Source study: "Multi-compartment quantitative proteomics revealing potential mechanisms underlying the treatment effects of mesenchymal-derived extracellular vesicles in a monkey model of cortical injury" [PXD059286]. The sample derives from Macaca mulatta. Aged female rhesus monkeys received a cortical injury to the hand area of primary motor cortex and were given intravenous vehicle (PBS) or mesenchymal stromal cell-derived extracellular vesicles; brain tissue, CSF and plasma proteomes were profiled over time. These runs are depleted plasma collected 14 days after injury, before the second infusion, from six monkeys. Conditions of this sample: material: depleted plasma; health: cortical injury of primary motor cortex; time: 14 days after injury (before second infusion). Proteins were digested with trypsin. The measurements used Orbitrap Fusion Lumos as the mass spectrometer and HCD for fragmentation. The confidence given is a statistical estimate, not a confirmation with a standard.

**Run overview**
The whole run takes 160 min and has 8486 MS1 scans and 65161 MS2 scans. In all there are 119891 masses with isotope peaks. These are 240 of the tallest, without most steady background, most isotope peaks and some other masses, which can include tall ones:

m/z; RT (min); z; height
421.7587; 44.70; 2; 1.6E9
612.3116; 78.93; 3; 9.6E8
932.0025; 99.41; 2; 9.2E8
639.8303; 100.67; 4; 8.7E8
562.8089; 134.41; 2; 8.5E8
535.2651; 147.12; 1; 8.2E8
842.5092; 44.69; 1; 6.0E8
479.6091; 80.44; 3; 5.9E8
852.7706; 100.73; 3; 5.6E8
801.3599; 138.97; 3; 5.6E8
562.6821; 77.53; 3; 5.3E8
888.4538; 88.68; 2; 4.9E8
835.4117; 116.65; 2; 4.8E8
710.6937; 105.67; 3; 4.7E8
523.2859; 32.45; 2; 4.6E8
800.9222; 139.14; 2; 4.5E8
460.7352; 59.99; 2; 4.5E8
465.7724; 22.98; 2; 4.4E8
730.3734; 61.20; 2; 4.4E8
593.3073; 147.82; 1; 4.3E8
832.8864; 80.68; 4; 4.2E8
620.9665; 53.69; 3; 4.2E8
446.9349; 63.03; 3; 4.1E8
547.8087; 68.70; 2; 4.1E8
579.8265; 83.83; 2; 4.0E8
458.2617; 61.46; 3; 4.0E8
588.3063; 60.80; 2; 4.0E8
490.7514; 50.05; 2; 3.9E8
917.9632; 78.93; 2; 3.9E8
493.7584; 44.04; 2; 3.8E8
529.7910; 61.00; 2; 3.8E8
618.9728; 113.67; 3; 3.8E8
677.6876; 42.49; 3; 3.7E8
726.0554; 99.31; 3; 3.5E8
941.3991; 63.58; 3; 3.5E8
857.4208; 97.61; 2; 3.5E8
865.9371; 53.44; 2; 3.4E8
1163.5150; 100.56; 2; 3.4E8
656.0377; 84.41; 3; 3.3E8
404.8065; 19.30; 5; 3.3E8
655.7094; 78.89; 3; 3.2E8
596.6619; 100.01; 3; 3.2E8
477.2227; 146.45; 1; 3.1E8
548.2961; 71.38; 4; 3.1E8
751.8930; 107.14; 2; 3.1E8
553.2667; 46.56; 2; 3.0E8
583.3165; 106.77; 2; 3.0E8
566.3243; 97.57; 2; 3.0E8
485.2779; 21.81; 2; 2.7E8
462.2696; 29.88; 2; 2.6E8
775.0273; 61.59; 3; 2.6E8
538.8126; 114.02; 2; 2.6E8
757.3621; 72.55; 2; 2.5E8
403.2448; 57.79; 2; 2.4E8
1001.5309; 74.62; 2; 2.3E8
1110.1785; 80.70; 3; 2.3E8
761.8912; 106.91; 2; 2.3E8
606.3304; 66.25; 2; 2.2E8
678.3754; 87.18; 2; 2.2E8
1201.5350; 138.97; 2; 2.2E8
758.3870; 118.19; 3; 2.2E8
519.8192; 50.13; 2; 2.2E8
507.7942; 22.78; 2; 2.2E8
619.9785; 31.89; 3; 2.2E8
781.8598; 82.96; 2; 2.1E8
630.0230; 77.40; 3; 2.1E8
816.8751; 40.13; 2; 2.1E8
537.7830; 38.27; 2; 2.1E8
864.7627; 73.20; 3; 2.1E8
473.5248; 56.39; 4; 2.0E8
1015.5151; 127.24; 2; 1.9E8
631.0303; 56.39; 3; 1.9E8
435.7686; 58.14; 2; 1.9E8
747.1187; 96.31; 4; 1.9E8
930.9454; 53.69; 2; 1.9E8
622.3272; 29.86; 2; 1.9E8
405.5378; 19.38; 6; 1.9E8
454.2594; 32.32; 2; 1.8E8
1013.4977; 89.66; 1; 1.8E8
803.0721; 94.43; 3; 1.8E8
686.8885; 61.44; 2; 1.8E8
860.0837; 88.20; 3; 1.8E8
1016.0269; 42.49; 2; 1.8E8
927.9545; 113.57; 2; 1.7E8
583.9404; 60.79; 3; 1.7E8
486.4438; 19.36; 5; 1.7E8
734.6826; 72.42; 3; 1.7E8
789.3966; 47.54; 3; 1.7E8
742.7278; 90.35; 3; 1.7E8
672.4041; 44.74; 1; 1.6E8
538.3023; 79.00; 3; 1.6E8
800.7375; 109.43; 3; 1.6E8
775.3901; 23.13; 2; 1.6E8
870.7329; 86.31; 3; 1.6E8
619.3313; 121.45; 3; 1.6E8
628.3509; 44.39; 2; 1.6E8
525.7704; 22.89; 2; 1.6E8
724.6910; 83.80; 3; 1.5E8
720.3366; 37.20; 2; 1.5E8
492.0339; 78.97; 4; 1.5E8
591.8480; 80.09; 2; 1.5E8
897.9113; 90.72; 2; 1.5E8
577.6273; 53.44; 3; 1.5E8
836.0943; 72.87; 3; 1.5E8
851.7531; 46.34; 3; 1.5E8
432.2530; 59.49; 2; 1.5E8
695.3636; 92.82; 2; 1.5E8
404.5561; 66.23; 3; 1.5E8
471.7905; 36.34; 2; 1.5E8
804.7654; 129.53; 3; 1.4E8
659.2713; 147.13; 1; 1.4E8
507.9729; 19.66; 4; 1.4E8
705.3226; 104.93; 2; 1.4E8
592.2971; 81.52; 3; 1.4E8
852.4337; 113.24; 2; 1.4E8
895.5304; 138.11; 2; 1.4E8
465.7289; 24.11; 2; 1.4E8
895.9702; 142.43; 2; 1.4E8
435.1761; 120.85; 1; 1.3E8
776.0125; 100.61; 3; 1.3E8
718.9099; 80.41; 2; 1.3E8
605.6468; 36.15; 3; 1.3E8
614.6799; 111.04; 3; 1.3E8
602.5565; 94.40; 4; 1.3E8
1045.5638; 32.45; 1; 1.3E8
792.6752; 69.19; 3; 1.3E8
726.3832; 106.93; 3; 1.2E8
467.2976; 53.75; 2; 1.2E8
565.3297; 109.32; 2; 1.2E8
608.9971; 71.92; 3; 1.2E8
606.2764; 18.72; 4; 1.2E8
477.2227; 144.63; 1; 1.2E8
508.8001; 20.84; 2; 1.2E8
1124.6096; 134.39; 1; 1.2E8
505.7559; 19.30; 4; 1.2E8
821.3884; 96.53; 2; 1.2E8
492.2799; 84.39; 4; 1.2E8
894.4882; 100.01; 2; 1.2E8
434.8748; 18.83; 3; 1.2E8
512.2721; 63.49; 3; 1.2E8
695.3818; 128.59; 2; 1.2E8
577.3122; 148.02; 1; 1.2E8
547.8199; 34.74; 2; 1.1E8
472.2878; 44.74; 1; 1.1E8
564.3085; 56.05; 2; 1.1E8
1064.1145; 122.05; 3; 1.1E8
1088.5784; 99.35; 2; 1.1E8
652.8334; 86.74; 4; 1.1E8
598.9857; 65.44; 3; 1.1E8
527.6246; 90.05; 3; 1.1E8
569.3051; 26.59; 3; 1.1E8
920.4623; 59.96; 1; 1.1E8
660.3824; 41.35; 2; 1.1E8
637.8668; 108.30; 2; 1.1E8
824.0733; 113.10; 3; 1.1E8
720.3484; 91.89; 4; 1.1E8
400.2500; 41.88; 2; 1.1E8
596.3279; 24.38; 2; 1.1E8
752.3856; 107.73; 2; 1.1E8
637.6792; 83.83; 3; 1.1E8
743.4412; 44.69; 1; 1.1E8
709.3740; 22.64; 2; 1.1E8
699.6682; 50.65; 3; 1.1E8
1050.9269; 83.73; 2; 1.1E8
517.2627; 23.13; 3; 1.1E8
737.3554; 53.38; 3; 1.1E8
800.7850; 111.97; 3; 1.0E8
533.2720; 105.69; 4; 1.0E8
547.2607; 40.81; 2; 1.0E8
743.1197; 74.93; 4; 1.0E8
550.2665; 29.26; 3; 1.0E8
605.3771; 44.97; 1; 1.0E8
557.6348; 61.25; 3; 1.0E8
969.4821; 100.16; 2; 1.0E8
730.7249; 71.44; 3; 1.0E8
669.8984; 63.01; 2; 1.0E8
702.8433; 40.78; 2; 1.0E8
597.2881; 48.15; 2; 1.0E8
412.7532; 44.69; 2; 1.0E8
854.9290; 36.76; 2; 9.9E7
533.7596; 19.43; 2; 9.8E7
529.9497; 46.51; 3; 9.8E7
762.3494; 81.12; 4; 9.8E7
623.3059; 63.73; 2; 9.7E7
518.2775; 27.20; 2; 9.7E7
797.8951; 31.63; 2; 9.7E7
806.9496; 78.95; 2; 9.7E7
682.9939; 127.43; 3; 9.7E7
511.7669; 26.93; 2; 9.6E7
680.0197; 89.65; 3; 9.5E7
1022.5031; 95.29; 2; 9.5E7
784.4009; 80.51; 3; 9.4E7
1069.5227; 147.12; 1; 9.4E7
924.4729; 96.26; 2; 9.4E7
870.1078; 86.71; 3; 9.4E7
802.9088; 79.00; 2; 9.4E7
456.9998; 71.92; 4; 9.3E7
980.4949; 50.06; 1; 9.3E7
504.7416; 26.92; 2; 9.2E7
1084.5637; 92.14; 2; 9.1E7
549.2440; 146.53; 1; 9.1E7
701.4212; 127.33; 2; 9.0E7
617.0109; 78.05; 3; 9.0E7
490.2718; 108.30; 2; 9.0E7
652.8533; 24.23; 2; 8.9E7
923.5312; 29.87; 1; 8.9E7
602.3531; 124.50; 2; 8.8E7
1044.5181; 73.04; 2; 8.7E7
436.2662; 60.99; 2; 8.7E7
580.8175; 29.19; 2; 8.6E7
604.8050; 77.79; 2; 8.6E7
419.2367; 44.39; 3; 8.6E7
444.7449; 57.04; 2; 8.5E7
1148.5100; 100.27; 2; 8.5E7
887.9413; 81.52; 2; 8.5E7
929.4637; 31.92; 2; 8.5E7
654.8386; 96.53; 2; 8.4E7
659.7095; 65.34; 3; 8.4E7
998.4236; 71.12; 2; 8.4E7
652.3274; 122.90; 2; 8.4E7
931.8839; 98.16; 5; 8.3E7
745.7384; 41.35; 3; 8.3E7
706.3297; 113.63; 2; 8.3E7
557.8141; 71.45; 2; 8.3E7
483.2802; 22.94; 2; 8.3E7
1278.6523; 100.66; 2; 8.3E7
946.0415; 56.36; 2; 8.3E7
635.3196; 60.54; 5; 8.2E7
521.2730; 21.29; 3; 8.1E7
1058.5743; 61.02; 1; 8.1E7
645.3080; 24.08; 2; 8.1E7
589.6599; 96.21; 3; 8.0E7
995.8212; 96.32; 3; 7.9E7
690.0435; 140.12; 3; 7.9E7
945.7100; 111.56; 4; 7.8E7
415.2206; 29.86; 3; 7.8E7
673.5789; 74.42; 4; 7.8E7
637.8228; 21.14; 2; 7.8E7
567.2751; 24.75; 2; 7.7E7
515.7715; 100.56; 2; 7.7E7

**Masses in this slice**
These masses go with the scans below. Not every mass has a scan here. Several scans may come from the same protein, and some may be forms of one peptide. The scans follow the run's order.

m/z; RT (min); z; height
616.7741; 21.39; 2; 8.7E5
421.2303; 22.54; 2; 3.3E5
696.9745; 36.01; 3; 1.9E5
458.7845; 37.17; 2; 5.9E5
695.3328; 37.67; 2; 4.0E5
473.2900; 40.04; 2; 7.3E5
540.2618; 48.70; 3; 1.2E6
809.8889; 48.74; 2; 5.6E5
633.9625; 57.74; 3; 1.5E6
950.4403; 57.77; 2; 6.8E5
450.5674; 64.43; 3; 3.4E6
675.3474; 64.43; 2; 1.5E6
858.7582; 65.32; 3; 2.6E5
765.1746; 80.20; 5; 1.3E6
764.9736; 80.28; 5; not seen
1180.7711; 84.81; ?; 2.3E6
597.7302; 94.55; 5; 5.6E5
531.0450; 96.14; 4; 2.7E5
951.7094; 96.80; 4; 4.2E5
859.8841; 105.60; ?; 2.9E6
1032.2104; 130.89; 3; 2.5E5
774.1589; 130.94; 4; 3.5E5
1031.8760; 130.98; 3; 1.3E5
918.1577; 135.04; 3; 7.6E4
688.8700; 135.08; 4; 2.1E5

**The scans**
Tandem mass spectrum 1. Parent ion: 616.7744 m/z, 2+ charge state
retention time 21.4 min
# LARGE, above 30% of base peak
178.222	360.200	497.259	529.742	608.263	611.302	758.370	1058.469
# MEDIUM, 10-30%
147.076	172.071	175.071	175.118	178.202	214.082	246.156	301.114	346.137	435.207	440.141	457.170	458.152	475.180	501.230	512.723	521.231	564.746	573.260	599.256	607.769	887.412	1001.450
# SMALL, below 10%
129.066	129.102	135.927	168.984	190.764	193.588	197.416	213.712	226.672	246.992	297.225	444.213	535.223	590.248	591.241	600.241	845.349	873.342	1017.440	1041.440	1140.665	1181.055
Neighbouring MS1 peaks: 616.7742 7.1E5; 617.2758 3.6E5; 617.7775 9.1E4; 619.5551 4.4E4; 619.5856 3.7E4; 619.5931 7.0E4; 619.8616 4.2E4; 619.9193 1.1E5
Peak labels:
y1 +R	175.118
y2 +A	246.156
y3 +N	360.200
y4 +H	497.259
y5 +N	611.302
y6 +F	758.370
y7 +E	887.412
y7++	444.213
y8 +N	1001.450
y8++	501.230
y9 +G	1058.469
y9++	529.742
y10++ +S	573.260
b2 +SS	175.071
b4 +GN	346.137
b5 +E	475.180
b8 +FNH	873.342
y7-H2O++	435.207
y9-NH3	1041.440
y9-NH3++	521.231
y10-NH3++	564.746
b3-H2O	214.082
b5-H2O	457.170
b5-NH3	458.152
a2	147.076
a8	845.349
parent-H2O++	607.769
parent-NH3++	608.263
internal GN	172.071
internal GNE	301.114
Top candidate: SSGNEFNHNAR (very strong)

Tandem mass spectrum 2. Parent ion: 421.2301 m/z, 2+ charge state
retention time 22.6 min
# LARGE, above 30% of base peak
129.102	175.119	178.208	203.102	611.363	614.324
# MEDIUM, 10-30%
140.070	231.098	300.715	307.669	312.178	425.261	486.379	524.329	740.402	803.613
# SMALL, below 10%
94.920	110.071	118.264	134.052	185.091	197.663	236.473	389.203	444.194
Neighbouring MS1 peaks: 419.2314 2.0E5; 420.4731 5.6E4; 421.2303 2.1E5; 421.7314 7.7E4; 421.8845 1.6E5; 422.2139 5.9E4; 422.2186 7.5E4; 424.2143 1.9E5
Peak labels:
y1 +R	175.119
y2 +H	312.178
y3 +I	425.261
y4 +V	524.329
y5 +S	611.363
y6 +E	740.402
b2 +TE	231.098
a2	203.102
imm H	110.071
Top candidate: TESVIHR (very strong)

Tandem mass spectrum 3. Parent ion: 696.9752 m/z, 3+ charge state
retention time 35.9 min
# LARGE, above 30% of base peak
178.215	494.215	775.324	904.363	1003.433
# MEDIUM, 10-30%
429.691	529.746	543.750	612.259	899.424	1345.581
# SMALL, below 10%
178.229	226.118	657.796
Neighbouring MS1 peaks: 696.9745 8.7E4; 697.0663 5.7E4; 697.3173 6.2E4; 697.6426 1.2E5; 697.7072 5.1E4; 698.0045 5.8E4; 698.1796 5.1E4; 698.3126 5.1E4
Peak labels:
y4	612.259
y5 +Y	775.324
y6 +E	904.363
y7 +V	1003.433
y10 +NEV	1345.581
b7++	429.691
b8++ +E	494.215
b9++ +V	543.750
b11++ +VE	657.796
Top candidate: KEEYGHNEVVEYYC(+57.02)NR (strong)

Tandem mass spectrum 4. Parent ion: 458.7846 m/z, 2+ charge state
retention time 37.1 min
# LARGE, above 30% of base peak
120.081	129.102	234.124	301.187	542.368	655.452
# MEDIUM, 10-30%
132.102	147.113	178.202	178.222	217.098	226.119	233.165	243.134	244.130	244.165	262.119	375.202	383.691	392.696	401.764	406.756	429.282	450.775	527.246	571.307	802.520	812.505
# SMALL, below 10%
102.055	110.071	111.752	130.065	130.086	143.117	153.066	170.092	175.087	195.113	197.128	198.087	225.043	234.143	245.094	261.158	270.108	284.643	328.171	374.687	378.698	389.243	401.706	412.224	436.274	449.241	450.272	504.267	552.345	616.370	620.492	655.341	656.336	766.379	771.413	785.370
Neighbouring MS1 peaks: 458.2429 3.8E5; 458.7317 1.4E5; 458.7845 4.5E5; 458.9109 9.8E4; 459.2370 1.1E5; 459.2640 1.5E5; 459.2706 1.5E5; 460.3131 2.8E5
Peak labels:
y1 +K	147.113
y2 +P	244.165
y3 +G	301.187
y4 +K	429.282
y5 +I	542.368
y6 +I	655.452
y7 +F	802.520
y7++	401.764
b2 +NF	262.119
b3 +I	375.202
y1-H2O	129.102
y1-NH3	130.086
b2-NH3	245.094
a2	234.124
parent-NH3++	450.272
internal FI-CO	233.165
internal FI	261.158
imm F	120.081
Top candidate: NFIIKGPK (very strong)

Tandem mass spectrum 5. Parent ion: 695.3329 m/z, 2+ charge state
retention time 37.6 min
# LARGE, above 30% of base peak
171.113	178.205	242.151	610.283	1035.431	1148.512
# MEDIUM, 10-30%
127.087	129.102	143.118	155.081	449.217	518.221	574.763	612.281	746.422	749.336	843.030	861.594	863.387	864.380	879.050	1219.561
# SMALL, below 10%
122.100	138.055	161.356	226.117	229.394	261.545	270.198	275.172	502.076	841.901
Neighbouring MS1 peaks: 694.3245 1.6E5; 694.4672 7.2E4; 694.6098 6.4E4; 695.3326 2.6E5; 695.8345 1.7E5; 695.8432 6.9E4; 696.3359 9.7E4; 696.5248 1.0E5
Peak labels:
y2 +QK	275.172
y9	1148.512
y9++	574.763
y10 +A	1219.561
y10++	610.283
b2 +AV	171.113
b3 +A	242.151
y1-H2O	129.102
a2	143.118
Top candidate: AVAHYEQQMGQK (weak)

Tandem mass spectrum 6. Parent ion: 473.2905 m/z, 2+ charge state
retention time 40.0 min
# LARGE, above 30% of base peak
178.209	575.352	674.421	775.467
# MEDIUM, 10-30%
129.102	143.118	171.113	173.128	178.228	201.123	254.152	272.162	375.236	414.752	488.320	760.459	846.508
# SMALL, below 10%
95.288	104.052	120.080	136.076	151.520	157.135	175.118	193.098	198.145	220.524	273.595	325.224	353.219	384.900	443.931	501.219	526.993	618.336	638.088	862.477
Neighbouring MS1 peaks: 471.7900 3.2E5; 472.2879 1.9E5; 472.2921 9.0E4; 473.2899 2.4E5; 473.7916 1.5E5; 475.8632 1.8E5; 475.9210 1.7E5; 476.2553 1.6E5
Peak labels:
y1 +R	175.118
y3 +VT	375.236
y5 +VT	575.352
y7 +LS	775.467
b2 +GL	171.113
b4-H2O	353.219
a2	143.118
internal LS-CO	173.128
internal LS	201.123
Top candidate: GLLSVTVTR (strong)

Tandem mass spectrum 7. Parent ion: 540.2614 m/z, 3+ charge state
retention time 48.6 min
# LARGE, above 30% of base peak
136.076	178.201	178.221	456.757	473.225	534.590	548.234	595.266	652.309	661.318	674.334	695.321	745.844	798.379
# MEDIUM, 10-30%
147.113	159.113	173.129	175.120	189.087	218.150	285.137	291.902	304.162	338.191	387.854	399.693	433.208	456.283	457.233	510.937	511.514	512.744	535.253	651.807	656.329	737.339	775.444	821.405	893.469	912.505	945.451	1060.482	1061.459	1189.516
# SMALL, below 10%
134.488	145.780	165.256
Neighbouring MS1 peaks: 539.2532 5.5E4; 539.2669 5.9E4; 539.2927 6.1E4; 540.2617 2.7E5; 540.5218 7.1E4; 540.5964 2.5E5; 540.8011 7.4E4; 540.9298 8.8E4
Peak labels:
y1 +R	175.120
y2 +E	304.162
y3 +E	433.208
y4 +D	548.234
y5 +L	661.318
y6 +H	798.379
y6++	399.693
y7 +F	945.451
y7++	473.225
y8 +D	1060.482
y9 +E	1189.516
y9++	595.266
y10++ +L	651.807
y11++ +S	695.321
y12++ +T	745.844
b6	674.334
b7 +F	821.405
y12-NH3++	737.339
b6-H2O	656.329
parent-NH3+++	534.590
internal TS	189.087
internal FH	285.137
y10++ M+1	652.309
Top candidate: KTSLEDFHLDEER (very strong)

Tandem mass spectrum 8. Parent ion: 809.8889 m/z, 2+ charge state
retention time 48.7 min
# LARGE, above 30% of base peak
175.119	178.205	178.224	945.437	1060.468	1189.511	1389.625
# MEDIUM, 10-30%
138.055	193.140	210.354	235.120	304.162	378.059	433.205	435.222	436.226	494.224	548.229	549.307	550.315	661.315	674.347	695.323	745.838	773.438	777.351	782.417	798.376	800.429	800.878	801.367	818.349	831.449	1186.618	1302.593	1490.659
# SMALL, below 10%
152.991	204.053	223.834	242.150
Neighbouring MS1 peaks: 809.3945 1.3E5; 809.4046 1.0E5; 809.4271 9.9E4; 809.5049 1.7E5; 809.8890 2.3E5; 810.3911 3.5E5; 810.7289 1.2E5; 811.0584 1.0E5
Same neutral mass as scan 7, in a different charge state and at about the same time. Recurring here: that scan's y4, y5, y6, y7, y8, y9, y11++ and y12++.
Peak labels:
y1 +R	175.119
y2 +E	304.162
y3 +E	433.205
y4 +D	548.229
y5 +L	661.315
y6 +H	798.376
y7 +F	945.437
y8 +D	1060.468
y9 +E	1189.511
y10 +L	1302.593
y11 +S	1389.625
y11++	695.323
y12 +T	1490.659
y12++	745.838
b6	674.347
parent-H2O++	800.878
parent-NH3++	801.367
Top candidate: KTSLEDFHLDEER (very strong)

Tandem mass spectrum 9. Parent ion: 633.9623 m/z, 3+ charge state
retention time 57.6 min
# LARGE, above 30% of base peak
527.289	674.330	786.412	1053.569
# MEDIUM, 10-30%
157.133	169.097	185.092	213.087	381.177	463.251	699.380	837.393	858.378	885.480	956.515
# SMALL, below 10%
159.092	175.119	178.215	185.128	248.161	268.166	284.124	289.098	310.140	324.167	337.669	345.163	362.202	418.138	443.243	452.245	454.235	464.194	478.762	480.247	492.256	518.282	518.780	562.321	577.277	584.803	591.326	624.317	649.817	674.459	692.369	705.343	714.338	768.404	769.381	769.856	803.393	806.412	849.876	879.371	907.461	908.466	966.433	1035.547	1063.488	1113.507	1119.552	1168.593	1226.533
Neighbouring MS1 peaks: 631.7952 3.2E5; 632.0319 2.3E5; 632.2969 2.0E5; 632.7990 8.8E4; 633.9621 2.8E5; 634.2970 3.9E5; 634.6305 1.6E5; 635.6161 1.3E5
Peak labels:
y1 +R	175.119
y3 +C(+57.02)E	464.194
y4 +I	577.277
y5 +P	674.330
y5++	337.669
y6 +Y	837.393
y7 +E	966.433
y8 +F	1113.507
y10++ +GK	649.817
y11++ +E	714.338
y13++ +C(+57.02)Q	858.378
b2 +AI	185.128
b3 +C(+57.02)	345.163
b9	1063.488
b10 +Y	1226.533
y12-NH3++	769.856
y13-NH3++	849.876
a2	157.133
internal C(+57.02)QE	418.138
Top candidate: AIC(+57.02)QEGKFEYPIC(+57.02)ER (very strong)

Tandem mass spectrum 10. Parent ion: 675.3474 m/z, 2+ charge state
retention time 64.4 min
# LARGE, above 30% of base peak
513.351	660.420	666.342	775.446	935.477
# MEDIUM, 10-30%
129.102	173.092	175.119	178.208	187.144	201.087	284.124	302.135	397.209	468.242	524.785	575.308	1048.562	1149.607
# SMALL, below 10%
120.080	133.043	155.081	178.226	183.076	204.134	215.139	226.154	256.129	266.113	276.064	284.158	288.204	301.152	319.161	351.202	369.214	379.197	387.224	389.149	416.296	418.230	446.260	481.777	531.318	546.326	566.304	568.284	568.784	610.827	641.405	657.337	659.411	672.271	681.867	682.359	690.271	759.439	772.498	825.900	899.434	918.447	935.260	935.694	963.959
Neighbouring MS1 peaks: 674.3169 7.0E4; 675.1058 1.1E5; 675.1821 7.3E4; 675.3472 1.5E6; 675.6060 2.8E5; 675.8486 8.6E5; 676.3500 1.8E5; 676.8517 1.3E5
Peak labels:
y1 +R	175.119
y2 +I	288.204
y3 +K	416.296
y4 +P	513.351
y5 +F	660.420
y6 +D	775.446
y7 +C(+57.02)	935.477
y7++	468.242
y8 +L	1048.562
y8++	524.785
y9 +T	1149.607
y9++	575.308
y10++ +A	610.827
b2 +EA	201.087
b3 +T	302.135
b6 +LC(+57.02)D	690.271
y7-NH3	918.447
y9-H2O++	566.304
b2-H2O	183.076
b3-H2O	284.124
b4-H2O	397.209
b6-H2O	672.271
a2	173.092
parent-H2O++	666.342
internal TL-CO	187.144
internal TL	215.139
internal PK	226.154
internal C(+57.02)D	276.064
internal LC(+57.02)D	389.149
imm F	120.080
imm C(cam)	133.043
Top candidate: EATLC(+57.02)DFPKIR (very strong)

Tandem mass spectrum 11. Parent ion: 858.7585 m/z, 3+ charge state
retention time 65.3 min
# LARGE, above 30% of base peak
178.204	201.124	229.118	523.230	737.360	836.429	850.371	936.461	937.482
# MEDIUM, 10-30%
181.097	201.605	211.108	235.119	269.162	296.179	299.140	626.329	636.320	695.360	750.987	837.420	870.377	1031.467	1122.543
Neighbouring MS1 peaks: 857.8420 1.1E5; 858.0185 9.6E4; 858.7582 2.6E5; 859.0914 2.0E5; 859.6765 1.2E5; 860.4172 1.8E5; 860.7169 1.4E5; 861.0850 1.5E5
Peak labels:
y4	523.230
y6 +TI	737.360
y7 +V	836.429
y8 +T	937.482
b2 +EV	229.118
b2-H2O	211.108
a2	201.124
internal PH	235.119
Top candidate: EVVFTQPHSVSGSPGQTVTISC(+57.02)TR (strong)

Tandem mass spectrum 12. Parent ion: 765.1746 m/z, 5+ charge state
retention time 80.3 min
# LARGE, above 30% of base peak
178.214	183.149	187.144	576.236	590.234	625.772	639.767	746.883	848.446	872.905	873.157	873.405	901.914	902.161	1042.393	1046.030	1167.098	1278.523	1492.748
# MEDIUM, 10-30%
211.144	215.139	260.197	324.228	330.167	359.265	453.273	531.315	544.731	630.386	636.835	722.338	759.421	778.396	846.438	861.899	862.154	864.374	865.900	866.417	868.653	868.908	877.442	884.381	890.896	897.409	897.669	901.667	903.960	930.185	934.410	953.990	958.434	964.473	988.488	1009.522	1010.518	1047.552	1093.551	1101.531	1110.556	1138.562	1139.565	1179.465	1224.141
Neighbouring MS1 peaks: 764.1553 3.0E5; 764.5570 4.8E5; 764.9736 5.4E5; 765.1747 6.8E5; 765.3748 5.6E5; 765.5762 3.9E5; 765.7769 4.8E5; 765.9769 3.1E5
Peak labels:
y2 +LK	260.197
y3 +V	359.265
y5 +GD	531.315
y6 +V	630.386
y7 +E	759.421
y9 +SY	1009.522
y10 +E	1138.562
y13 +PEK	1492.748
y13++	746.883
y15++ +AK	846.438
y16++ +D	903.960
y18++ +NV	1010.518
y19++ +A	1046.030
y20++ +E	1110.556
y21++ +L	1167.098
y21+++	778.396
y23+++ +PI	848.446
b8	1042.393
b9 +H	1179.465
b9++	590.234
b10 +V	1278.523
b10++	639.767
b14++	865.900
b16++ +AN	958.434
internal PIL	324.228
internal PILE	453.273
y10 M+1	1139.565
Top candidate: C(+57.02)SFTKEEC(+57.02)HVPILEANVDAKPEKESYEVGDVLK with an M+1 precursor (very strong)

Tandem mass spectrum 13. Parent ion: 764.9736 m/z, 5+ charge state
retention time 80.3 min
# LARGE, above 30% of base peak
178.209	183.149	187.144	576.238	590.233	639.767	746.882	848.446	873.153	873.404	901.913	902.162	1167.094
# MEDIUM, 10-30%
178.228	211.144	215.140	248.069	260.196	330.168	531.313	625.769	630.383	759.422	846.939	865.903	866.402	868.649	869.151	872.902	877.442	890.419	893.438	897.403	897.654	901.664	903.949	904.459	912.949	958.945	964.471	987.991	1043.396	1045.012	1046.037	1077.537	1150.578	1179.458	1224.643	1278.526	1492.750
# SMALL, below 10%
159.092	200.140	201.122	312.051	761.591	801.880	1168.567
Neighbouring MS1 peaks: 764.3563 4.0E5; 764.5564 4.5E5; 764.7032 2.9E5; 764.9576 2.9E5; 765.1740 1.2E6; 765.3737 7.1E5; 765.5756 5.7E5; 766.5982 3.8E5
Peak labels:
y2 +LK	260.196
y5 +GDV	531.313
y6 +V	630.383
y7 +E	759.422
y13	1492.750
y13++	746.882
y16++ +DAK	903.949
y19++ +ANV	1046.037
y21++ +LE	1167.094
y23+++ +PI	848.446
b2 +C(+57.02)S	248.069
b9	1179.458
b9++	590.233
b10 +V	1278.526
b10++	639.767
b14++	865.903
b14++ M+1	866.402
Top candidate: C(+57.02)SFTKEEC(+57.02)HVPILEANVDAKPEKESYEVGDVLK (strong)

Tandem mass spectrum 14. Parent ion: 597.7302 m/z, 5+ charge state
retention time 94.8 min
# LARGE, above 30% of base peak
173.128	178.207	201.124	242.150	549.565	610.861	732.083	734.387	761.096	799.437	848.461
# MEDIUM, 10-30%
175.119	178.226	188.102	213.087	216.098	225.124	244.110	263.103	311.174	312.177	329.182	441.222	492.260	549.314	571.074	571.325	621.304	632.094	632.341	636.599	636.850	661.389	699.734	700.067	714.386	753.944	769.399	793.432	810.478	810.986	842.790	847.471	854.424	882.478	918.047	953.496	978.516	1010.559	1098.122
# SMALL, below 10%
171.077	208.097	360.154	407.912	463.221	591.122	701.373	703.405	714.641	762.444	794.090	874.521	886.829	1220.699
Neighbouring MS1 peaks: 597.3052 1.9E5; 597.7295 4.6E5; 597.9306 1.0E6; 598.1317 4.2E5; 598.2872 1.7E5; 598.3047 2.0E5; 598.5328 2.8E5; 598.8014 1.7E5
Peak labels:
y1 +R	175.119
y2 +H	312.177
y3 +E	441.222
y6 +TQV	769.399
y7 +L	882.478
y10 +PIK	1220.699
y10++	610.861
y13++ +TGK	753.944
y14++ +I	810.478
y15++ +K	874.521
y16++ +S	918.047
y17+++ +F	661.389
y18+++ +D	699.734
y19+++ +P	732.083
y20+++ +S	761.096
y21+++ +D	799.437
y22+++ +F	848.461
b2 +LQ	242.150
b3 +S	329.182
b2-NH3	225.124
b3-H2O	311.174
b5-H2O	571.325
internal SL-CO	173.128
internal QS-CO	188.102
internal SL	201.124
internal PD	213.087
internal QS	216.098
internal FD	263.103
internal PDF	360.154
internal SLFD	463.221
y18+++ M+1	700.067
y14++ M+1	810.986
Top candidate: LQSLFDSPDFSKITGKPIKLTQVEHR (very strong)

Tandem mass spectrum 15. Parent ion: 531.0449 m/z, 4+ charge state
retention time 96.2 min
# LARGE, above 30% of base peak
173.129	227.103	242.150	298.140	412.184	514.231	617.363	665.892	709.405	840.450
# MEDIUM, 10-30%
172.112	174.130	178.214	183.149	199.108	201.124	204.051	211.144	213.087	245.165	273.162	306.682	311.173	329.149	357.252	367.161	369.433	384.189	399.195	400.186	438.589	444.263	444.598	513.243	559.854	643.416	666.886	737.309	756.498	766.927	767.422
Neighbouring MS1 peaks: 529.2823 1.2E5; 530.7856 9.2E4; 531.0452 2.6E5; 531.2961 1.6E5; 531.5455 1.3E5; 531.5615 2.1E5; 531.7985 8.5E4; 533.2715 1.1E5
Peak labels:
y3 +PIK	357.252
y6 +TGK	643.416
y7 +I	756.498
y10++ +FSK	559.854
y11++ +D	617.363
y12++ +P	665.892
y12+++	444.263
y13++ +S	709.405
y14++ +D	766.927
y15++ +F	840.450
b2 +LQ	242.150
b3-H2O	311.173
y12+++ M+1	444.598
y14++ M+1	767.422
Top candidate: LQSLFDSPDFSKITGKPIK (very strong)

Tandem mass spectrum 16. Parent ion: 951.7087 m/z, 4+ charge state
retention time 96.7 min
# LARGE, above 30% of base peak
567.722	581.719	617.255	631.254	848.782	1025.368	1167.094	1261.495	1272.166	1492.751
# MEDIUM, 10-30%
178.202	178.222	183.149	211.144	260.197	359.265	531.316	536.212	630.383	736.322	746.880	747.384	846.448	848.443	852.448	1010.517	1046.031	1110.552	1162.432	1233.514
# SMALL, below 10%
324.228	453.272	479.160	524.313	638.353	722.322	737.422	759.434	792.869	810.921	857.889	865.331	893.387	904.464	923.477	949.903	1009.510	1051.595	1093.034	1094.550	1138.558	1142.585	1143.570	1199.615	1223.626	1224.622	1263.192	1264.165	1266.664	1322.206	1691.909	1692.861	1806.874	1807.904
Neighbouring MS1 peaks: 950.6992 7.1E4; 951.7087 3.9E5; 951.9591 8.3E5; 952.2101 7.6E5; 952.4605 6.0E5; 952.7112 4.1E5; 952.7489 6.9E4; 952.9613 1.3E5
Against scan 13, this peptide measures about 17.03 Da lighter. Recurring here: scan 13's y5, y6, y7, y13, y13++, y19++, y21++ and y23+++. Moved by the same mass, divided by the ion's charge: scan 13's b9 to 1162.432, b9++ to 581.719, b10 to 1261.495, b10++ to 631.254.
Peak labels:
y2 +LK	260.197
y3 +V	359.265
y5 +GD	531.316
y6 +V	630.383
y7 +E	759.434
y9 +SY	1009.510
y10 +E	1138.558
y11 +K	1266.664
y13 +PE	1492.751
y13++	746.880
y14++ +K	810.921
y15 +A	1691.909
y15++	846.448
y18++ +NVD	1010.517
y19++ +A	1046.031
y20++ +E	1110.552
y21++ +L	1167.094
y22++ +I	1223.626
y23++ +P	1272.166
y23+++	848.443
b4	479.160
b7 +KEE	865.331
b8 +C(+57.02)	1025.368
b9 +H	1162.432
b9++	581.719
b10 +V	1261.495
b10++	631.254
b12++ +PI	736.322
b13++ +L	792.869
y8-H2O	904.464
internal PI-CO	183.149
internal PI	211.144
internal PIL	324.228
internal PILE	453.272
internal PILEAN	638.353
y13++ M+1	747.384
y23+++ M+1	848.782
Top candidate: C(+39.99)SFTKEEC(+57.02)HVPILEANVDAKPEKESYEVGDVLK (moderate)

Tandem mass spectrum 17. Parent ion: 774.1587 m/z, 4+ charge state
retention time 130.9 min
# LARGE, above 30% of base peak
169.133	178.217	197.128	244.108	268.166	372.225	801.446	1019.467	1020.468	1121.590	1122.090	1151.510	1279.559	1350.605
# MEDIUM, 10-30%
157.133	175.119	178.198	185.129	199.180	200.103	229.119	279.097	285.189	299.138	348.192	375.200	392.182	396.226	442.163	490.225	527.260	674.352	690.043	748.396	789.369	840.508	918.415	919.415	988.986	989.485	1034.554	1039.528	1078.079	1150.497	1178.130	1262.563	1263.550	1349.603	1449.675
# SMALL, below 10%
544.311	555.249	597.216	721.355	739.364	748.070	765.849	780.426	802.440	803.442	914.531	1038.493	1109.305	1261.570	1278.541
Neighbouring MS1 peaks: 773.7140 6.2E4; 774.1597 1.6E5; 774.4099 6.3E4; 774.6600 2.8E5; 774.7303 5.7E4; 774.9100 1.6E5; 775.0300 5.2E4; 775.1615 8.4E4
Peak labels:
y3 +PQK	372.225
y5 +TA	544.311
y8 +GTV	801.446
y9 +L	914.531
y15++	803.442
y19++	1034.554
y19+++	690.043
y20++ +S	1078.079
y21++ +S	1121.590
y21+++	748.070
y22++ +I	1178.130
b2 +AL	185.129
b3 +Y	348.192
b6 +YDL	739.364
b6-H2O	721.355
a2	157.133
y21++ M+1	1122.090
Top candidate: ALYYDLISSPDIHGTYKELLGTVTAPQK (strong)

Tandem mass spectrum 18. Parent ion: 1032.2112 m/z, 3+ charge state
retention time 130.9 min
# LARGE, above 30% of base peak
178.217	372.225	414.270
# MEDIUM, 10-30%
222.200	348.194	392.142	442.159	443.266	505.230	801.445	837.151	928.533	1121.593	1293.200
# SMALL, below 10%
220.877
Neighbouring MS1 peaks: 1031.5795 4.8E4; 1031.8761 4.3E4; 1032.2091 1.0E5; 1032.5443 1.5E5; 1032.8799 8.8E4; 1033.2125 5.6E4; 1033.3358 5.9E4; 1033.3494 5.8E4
Peak labels:
y3 +PQK	372.225
y4 +A	443.266
y8	801.445
y17++	928.533
y21++	1121.593
b3 +ALY	348.194
internal YYD	442.159
Top candidate: ALYYDLISSPDIHGTYKELLGTVTAPQK with an M+1 precursor (weak)

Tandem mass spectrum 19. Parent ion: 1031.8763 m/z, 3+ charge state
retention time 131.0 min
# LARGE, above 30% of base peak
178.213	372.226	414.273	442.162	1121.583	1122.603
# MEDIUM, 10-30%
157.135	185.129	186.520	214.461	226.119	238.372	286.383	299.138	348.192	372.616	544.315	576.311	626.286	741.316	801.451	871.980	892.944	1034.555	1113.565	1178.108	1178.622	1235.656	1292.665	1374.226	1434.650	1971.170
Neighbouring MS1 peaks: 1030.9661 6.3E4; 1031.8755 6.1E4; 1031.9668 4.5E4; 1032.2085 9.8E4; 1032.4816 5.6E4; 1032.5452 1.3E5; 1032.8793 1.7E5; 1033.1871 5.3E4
The same neutral mass as scan 17, in a different charge state and at about the same time. The peaks in common include that scan's b2, b3, y3, y5, y8, y19++ and y21++.
Peak labels:
y3 +PQK	372.226
y5 +TA	544.315
y8 +GTV	801.451
y16++	871.980
y19++ +PDI	1034.555
y21++ +SS	1121.583
b2 +AL	185.129
b3 +Y	348.192
b5 +YD	626.286
a2	157.135
internal YYD	442.162
Top candidate: ALYYDLISSPDIHGTYKELLGTVTAPQK (strong)

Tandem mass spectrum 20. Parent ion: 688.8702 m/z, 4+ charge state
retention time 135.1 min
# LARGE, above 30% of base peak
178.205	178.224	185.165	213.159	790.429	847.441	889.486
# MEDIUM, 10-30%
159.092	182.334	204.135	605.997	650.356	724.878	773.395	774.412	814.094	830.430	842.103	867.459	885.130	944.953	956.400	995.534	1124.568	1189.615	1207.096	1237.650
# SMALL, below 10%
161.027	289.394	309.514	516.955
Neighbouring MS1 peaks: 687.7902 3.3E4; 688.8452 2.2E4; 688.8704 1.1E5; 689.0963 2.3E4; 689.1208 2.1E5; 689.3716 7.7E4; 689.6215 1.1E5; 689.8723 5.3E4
Peak labels:
y2 +GK	204.135
y7	790.429
y8 +V	889.486
y10 +NW	1189.615
y13++ +EIN	773.395
y22+++	847.441
y23+++ +L	885.130
b2 +VL	213.159
b15-H2O++	830.430
a2	185.165
imm W	159.092
Top candidate: VLTGNPRLDLQEINNWVQAQMKGK (strong)

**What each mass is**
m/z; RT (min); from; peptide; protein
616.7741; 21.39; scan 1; SSGNEFNHNAR; CFHR2
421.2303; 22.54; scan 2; TESVIHR; SERPINF1
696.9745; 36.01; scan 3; KEEYGHNEVVEYYC(+57.02)NR; CFHR2
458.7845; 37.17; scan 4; NFIIKGPK; CFHR2
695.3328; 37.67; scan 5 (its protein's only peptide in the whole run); AVAHYEQQMGQK (only a guess); GBP3, if the peptide is right (rests on one peptide)
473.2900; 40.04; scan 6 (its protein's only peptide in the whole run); GLLSVTVTR; CELSR3 (rests on one peptide)
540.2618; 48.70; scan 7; KTSLEDFHLDEER; SERPINF1
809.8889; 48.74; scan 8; KTSLEDFHLDEER; SERPINF1
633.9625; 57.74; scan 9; AIC(+57.02)QEGKFEYPIC(+57.02)ER; CFHR2
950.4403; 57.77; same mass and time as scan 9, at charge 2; AIC(+57.02)QEGKFEYPIC(+57.02)ER; CFHR2
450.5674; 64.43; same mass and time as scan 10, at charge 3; EATLC(+57.02)DFPKIR; CFHR2
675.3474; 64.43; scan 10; EATLC(+57.02)DFPKIR; CFHR2
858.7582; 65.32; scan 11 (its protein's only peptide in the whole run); EVVFTQPHSVSGSPGQTVTISC(+57.02)TR; Anti-quaternary epitope monoclonal antibody light chain (F1D891) (rests on one peptide)
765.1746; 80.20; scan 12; C(+57.02)SFTKEEC(+57.02)HVPILEANVDAKPEKESYEVGDVLK with an M+1 precursor; CFHR2
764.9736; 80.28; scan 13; C(+57.02)SFTKEEC(+57.02)HVPILEANVDAKPEKESYEVGDVLK; CFHR2
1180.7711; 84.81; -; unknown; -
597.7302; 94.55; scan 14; LQSLFDSPDFSKITGKPIKLTQVEHR; SERPINF1
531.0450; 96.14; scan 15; LQSLFDSPDFSKITGKPIK; SERPINF1
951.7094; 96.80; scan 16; C(+39.99)SFTKEEC(+57.02)HVPILEANVDAKPEKESYEVGDVLK (uncertain); CFHR2, if the peptide is right
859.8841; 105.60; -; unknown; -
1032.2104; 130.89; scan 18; ALYYDLISSPDIHGTYKELLGTVTAPQK with an M+1 precursor (uncertain); SERPINF1, if the peptide is right
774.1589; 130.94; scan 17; ALYYDLISSPDIHGTYKELLGTVTAPQK; SERPINF1
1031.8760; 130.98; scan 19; ALYYDLISSPDIHGTYKELLGTVTAPQK; SERPINF1
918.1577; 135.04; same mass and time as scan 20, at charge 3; VLTGNPRLDLQEINNWVQAQMKGK; SERPINF1
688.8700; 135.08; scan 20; VLTGNPRLDLQEINNWVQAQMKGK; SERPINF1

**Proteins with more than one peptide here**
- Scans 1, 3, 4, 9, 10, 12 and 13: 6 peptides of Complement factor H related 5 (CFHR2, F7AIJ9). These scans cover residues 19-29, 140-172, 224-247, 344-354 and 556-570 of its 577 residues. Scan 16 may belong here too.
- Scans 2, 7, 8, 14, 15, 17, 19 and 20: 6 peptides of Serpin family F member 1 (SERPINF1, F6ZGR2). These scans cover residues 100-134, 168-191, 225-237 and 334-359 of its 418 residues. Scan 18 may belong here too.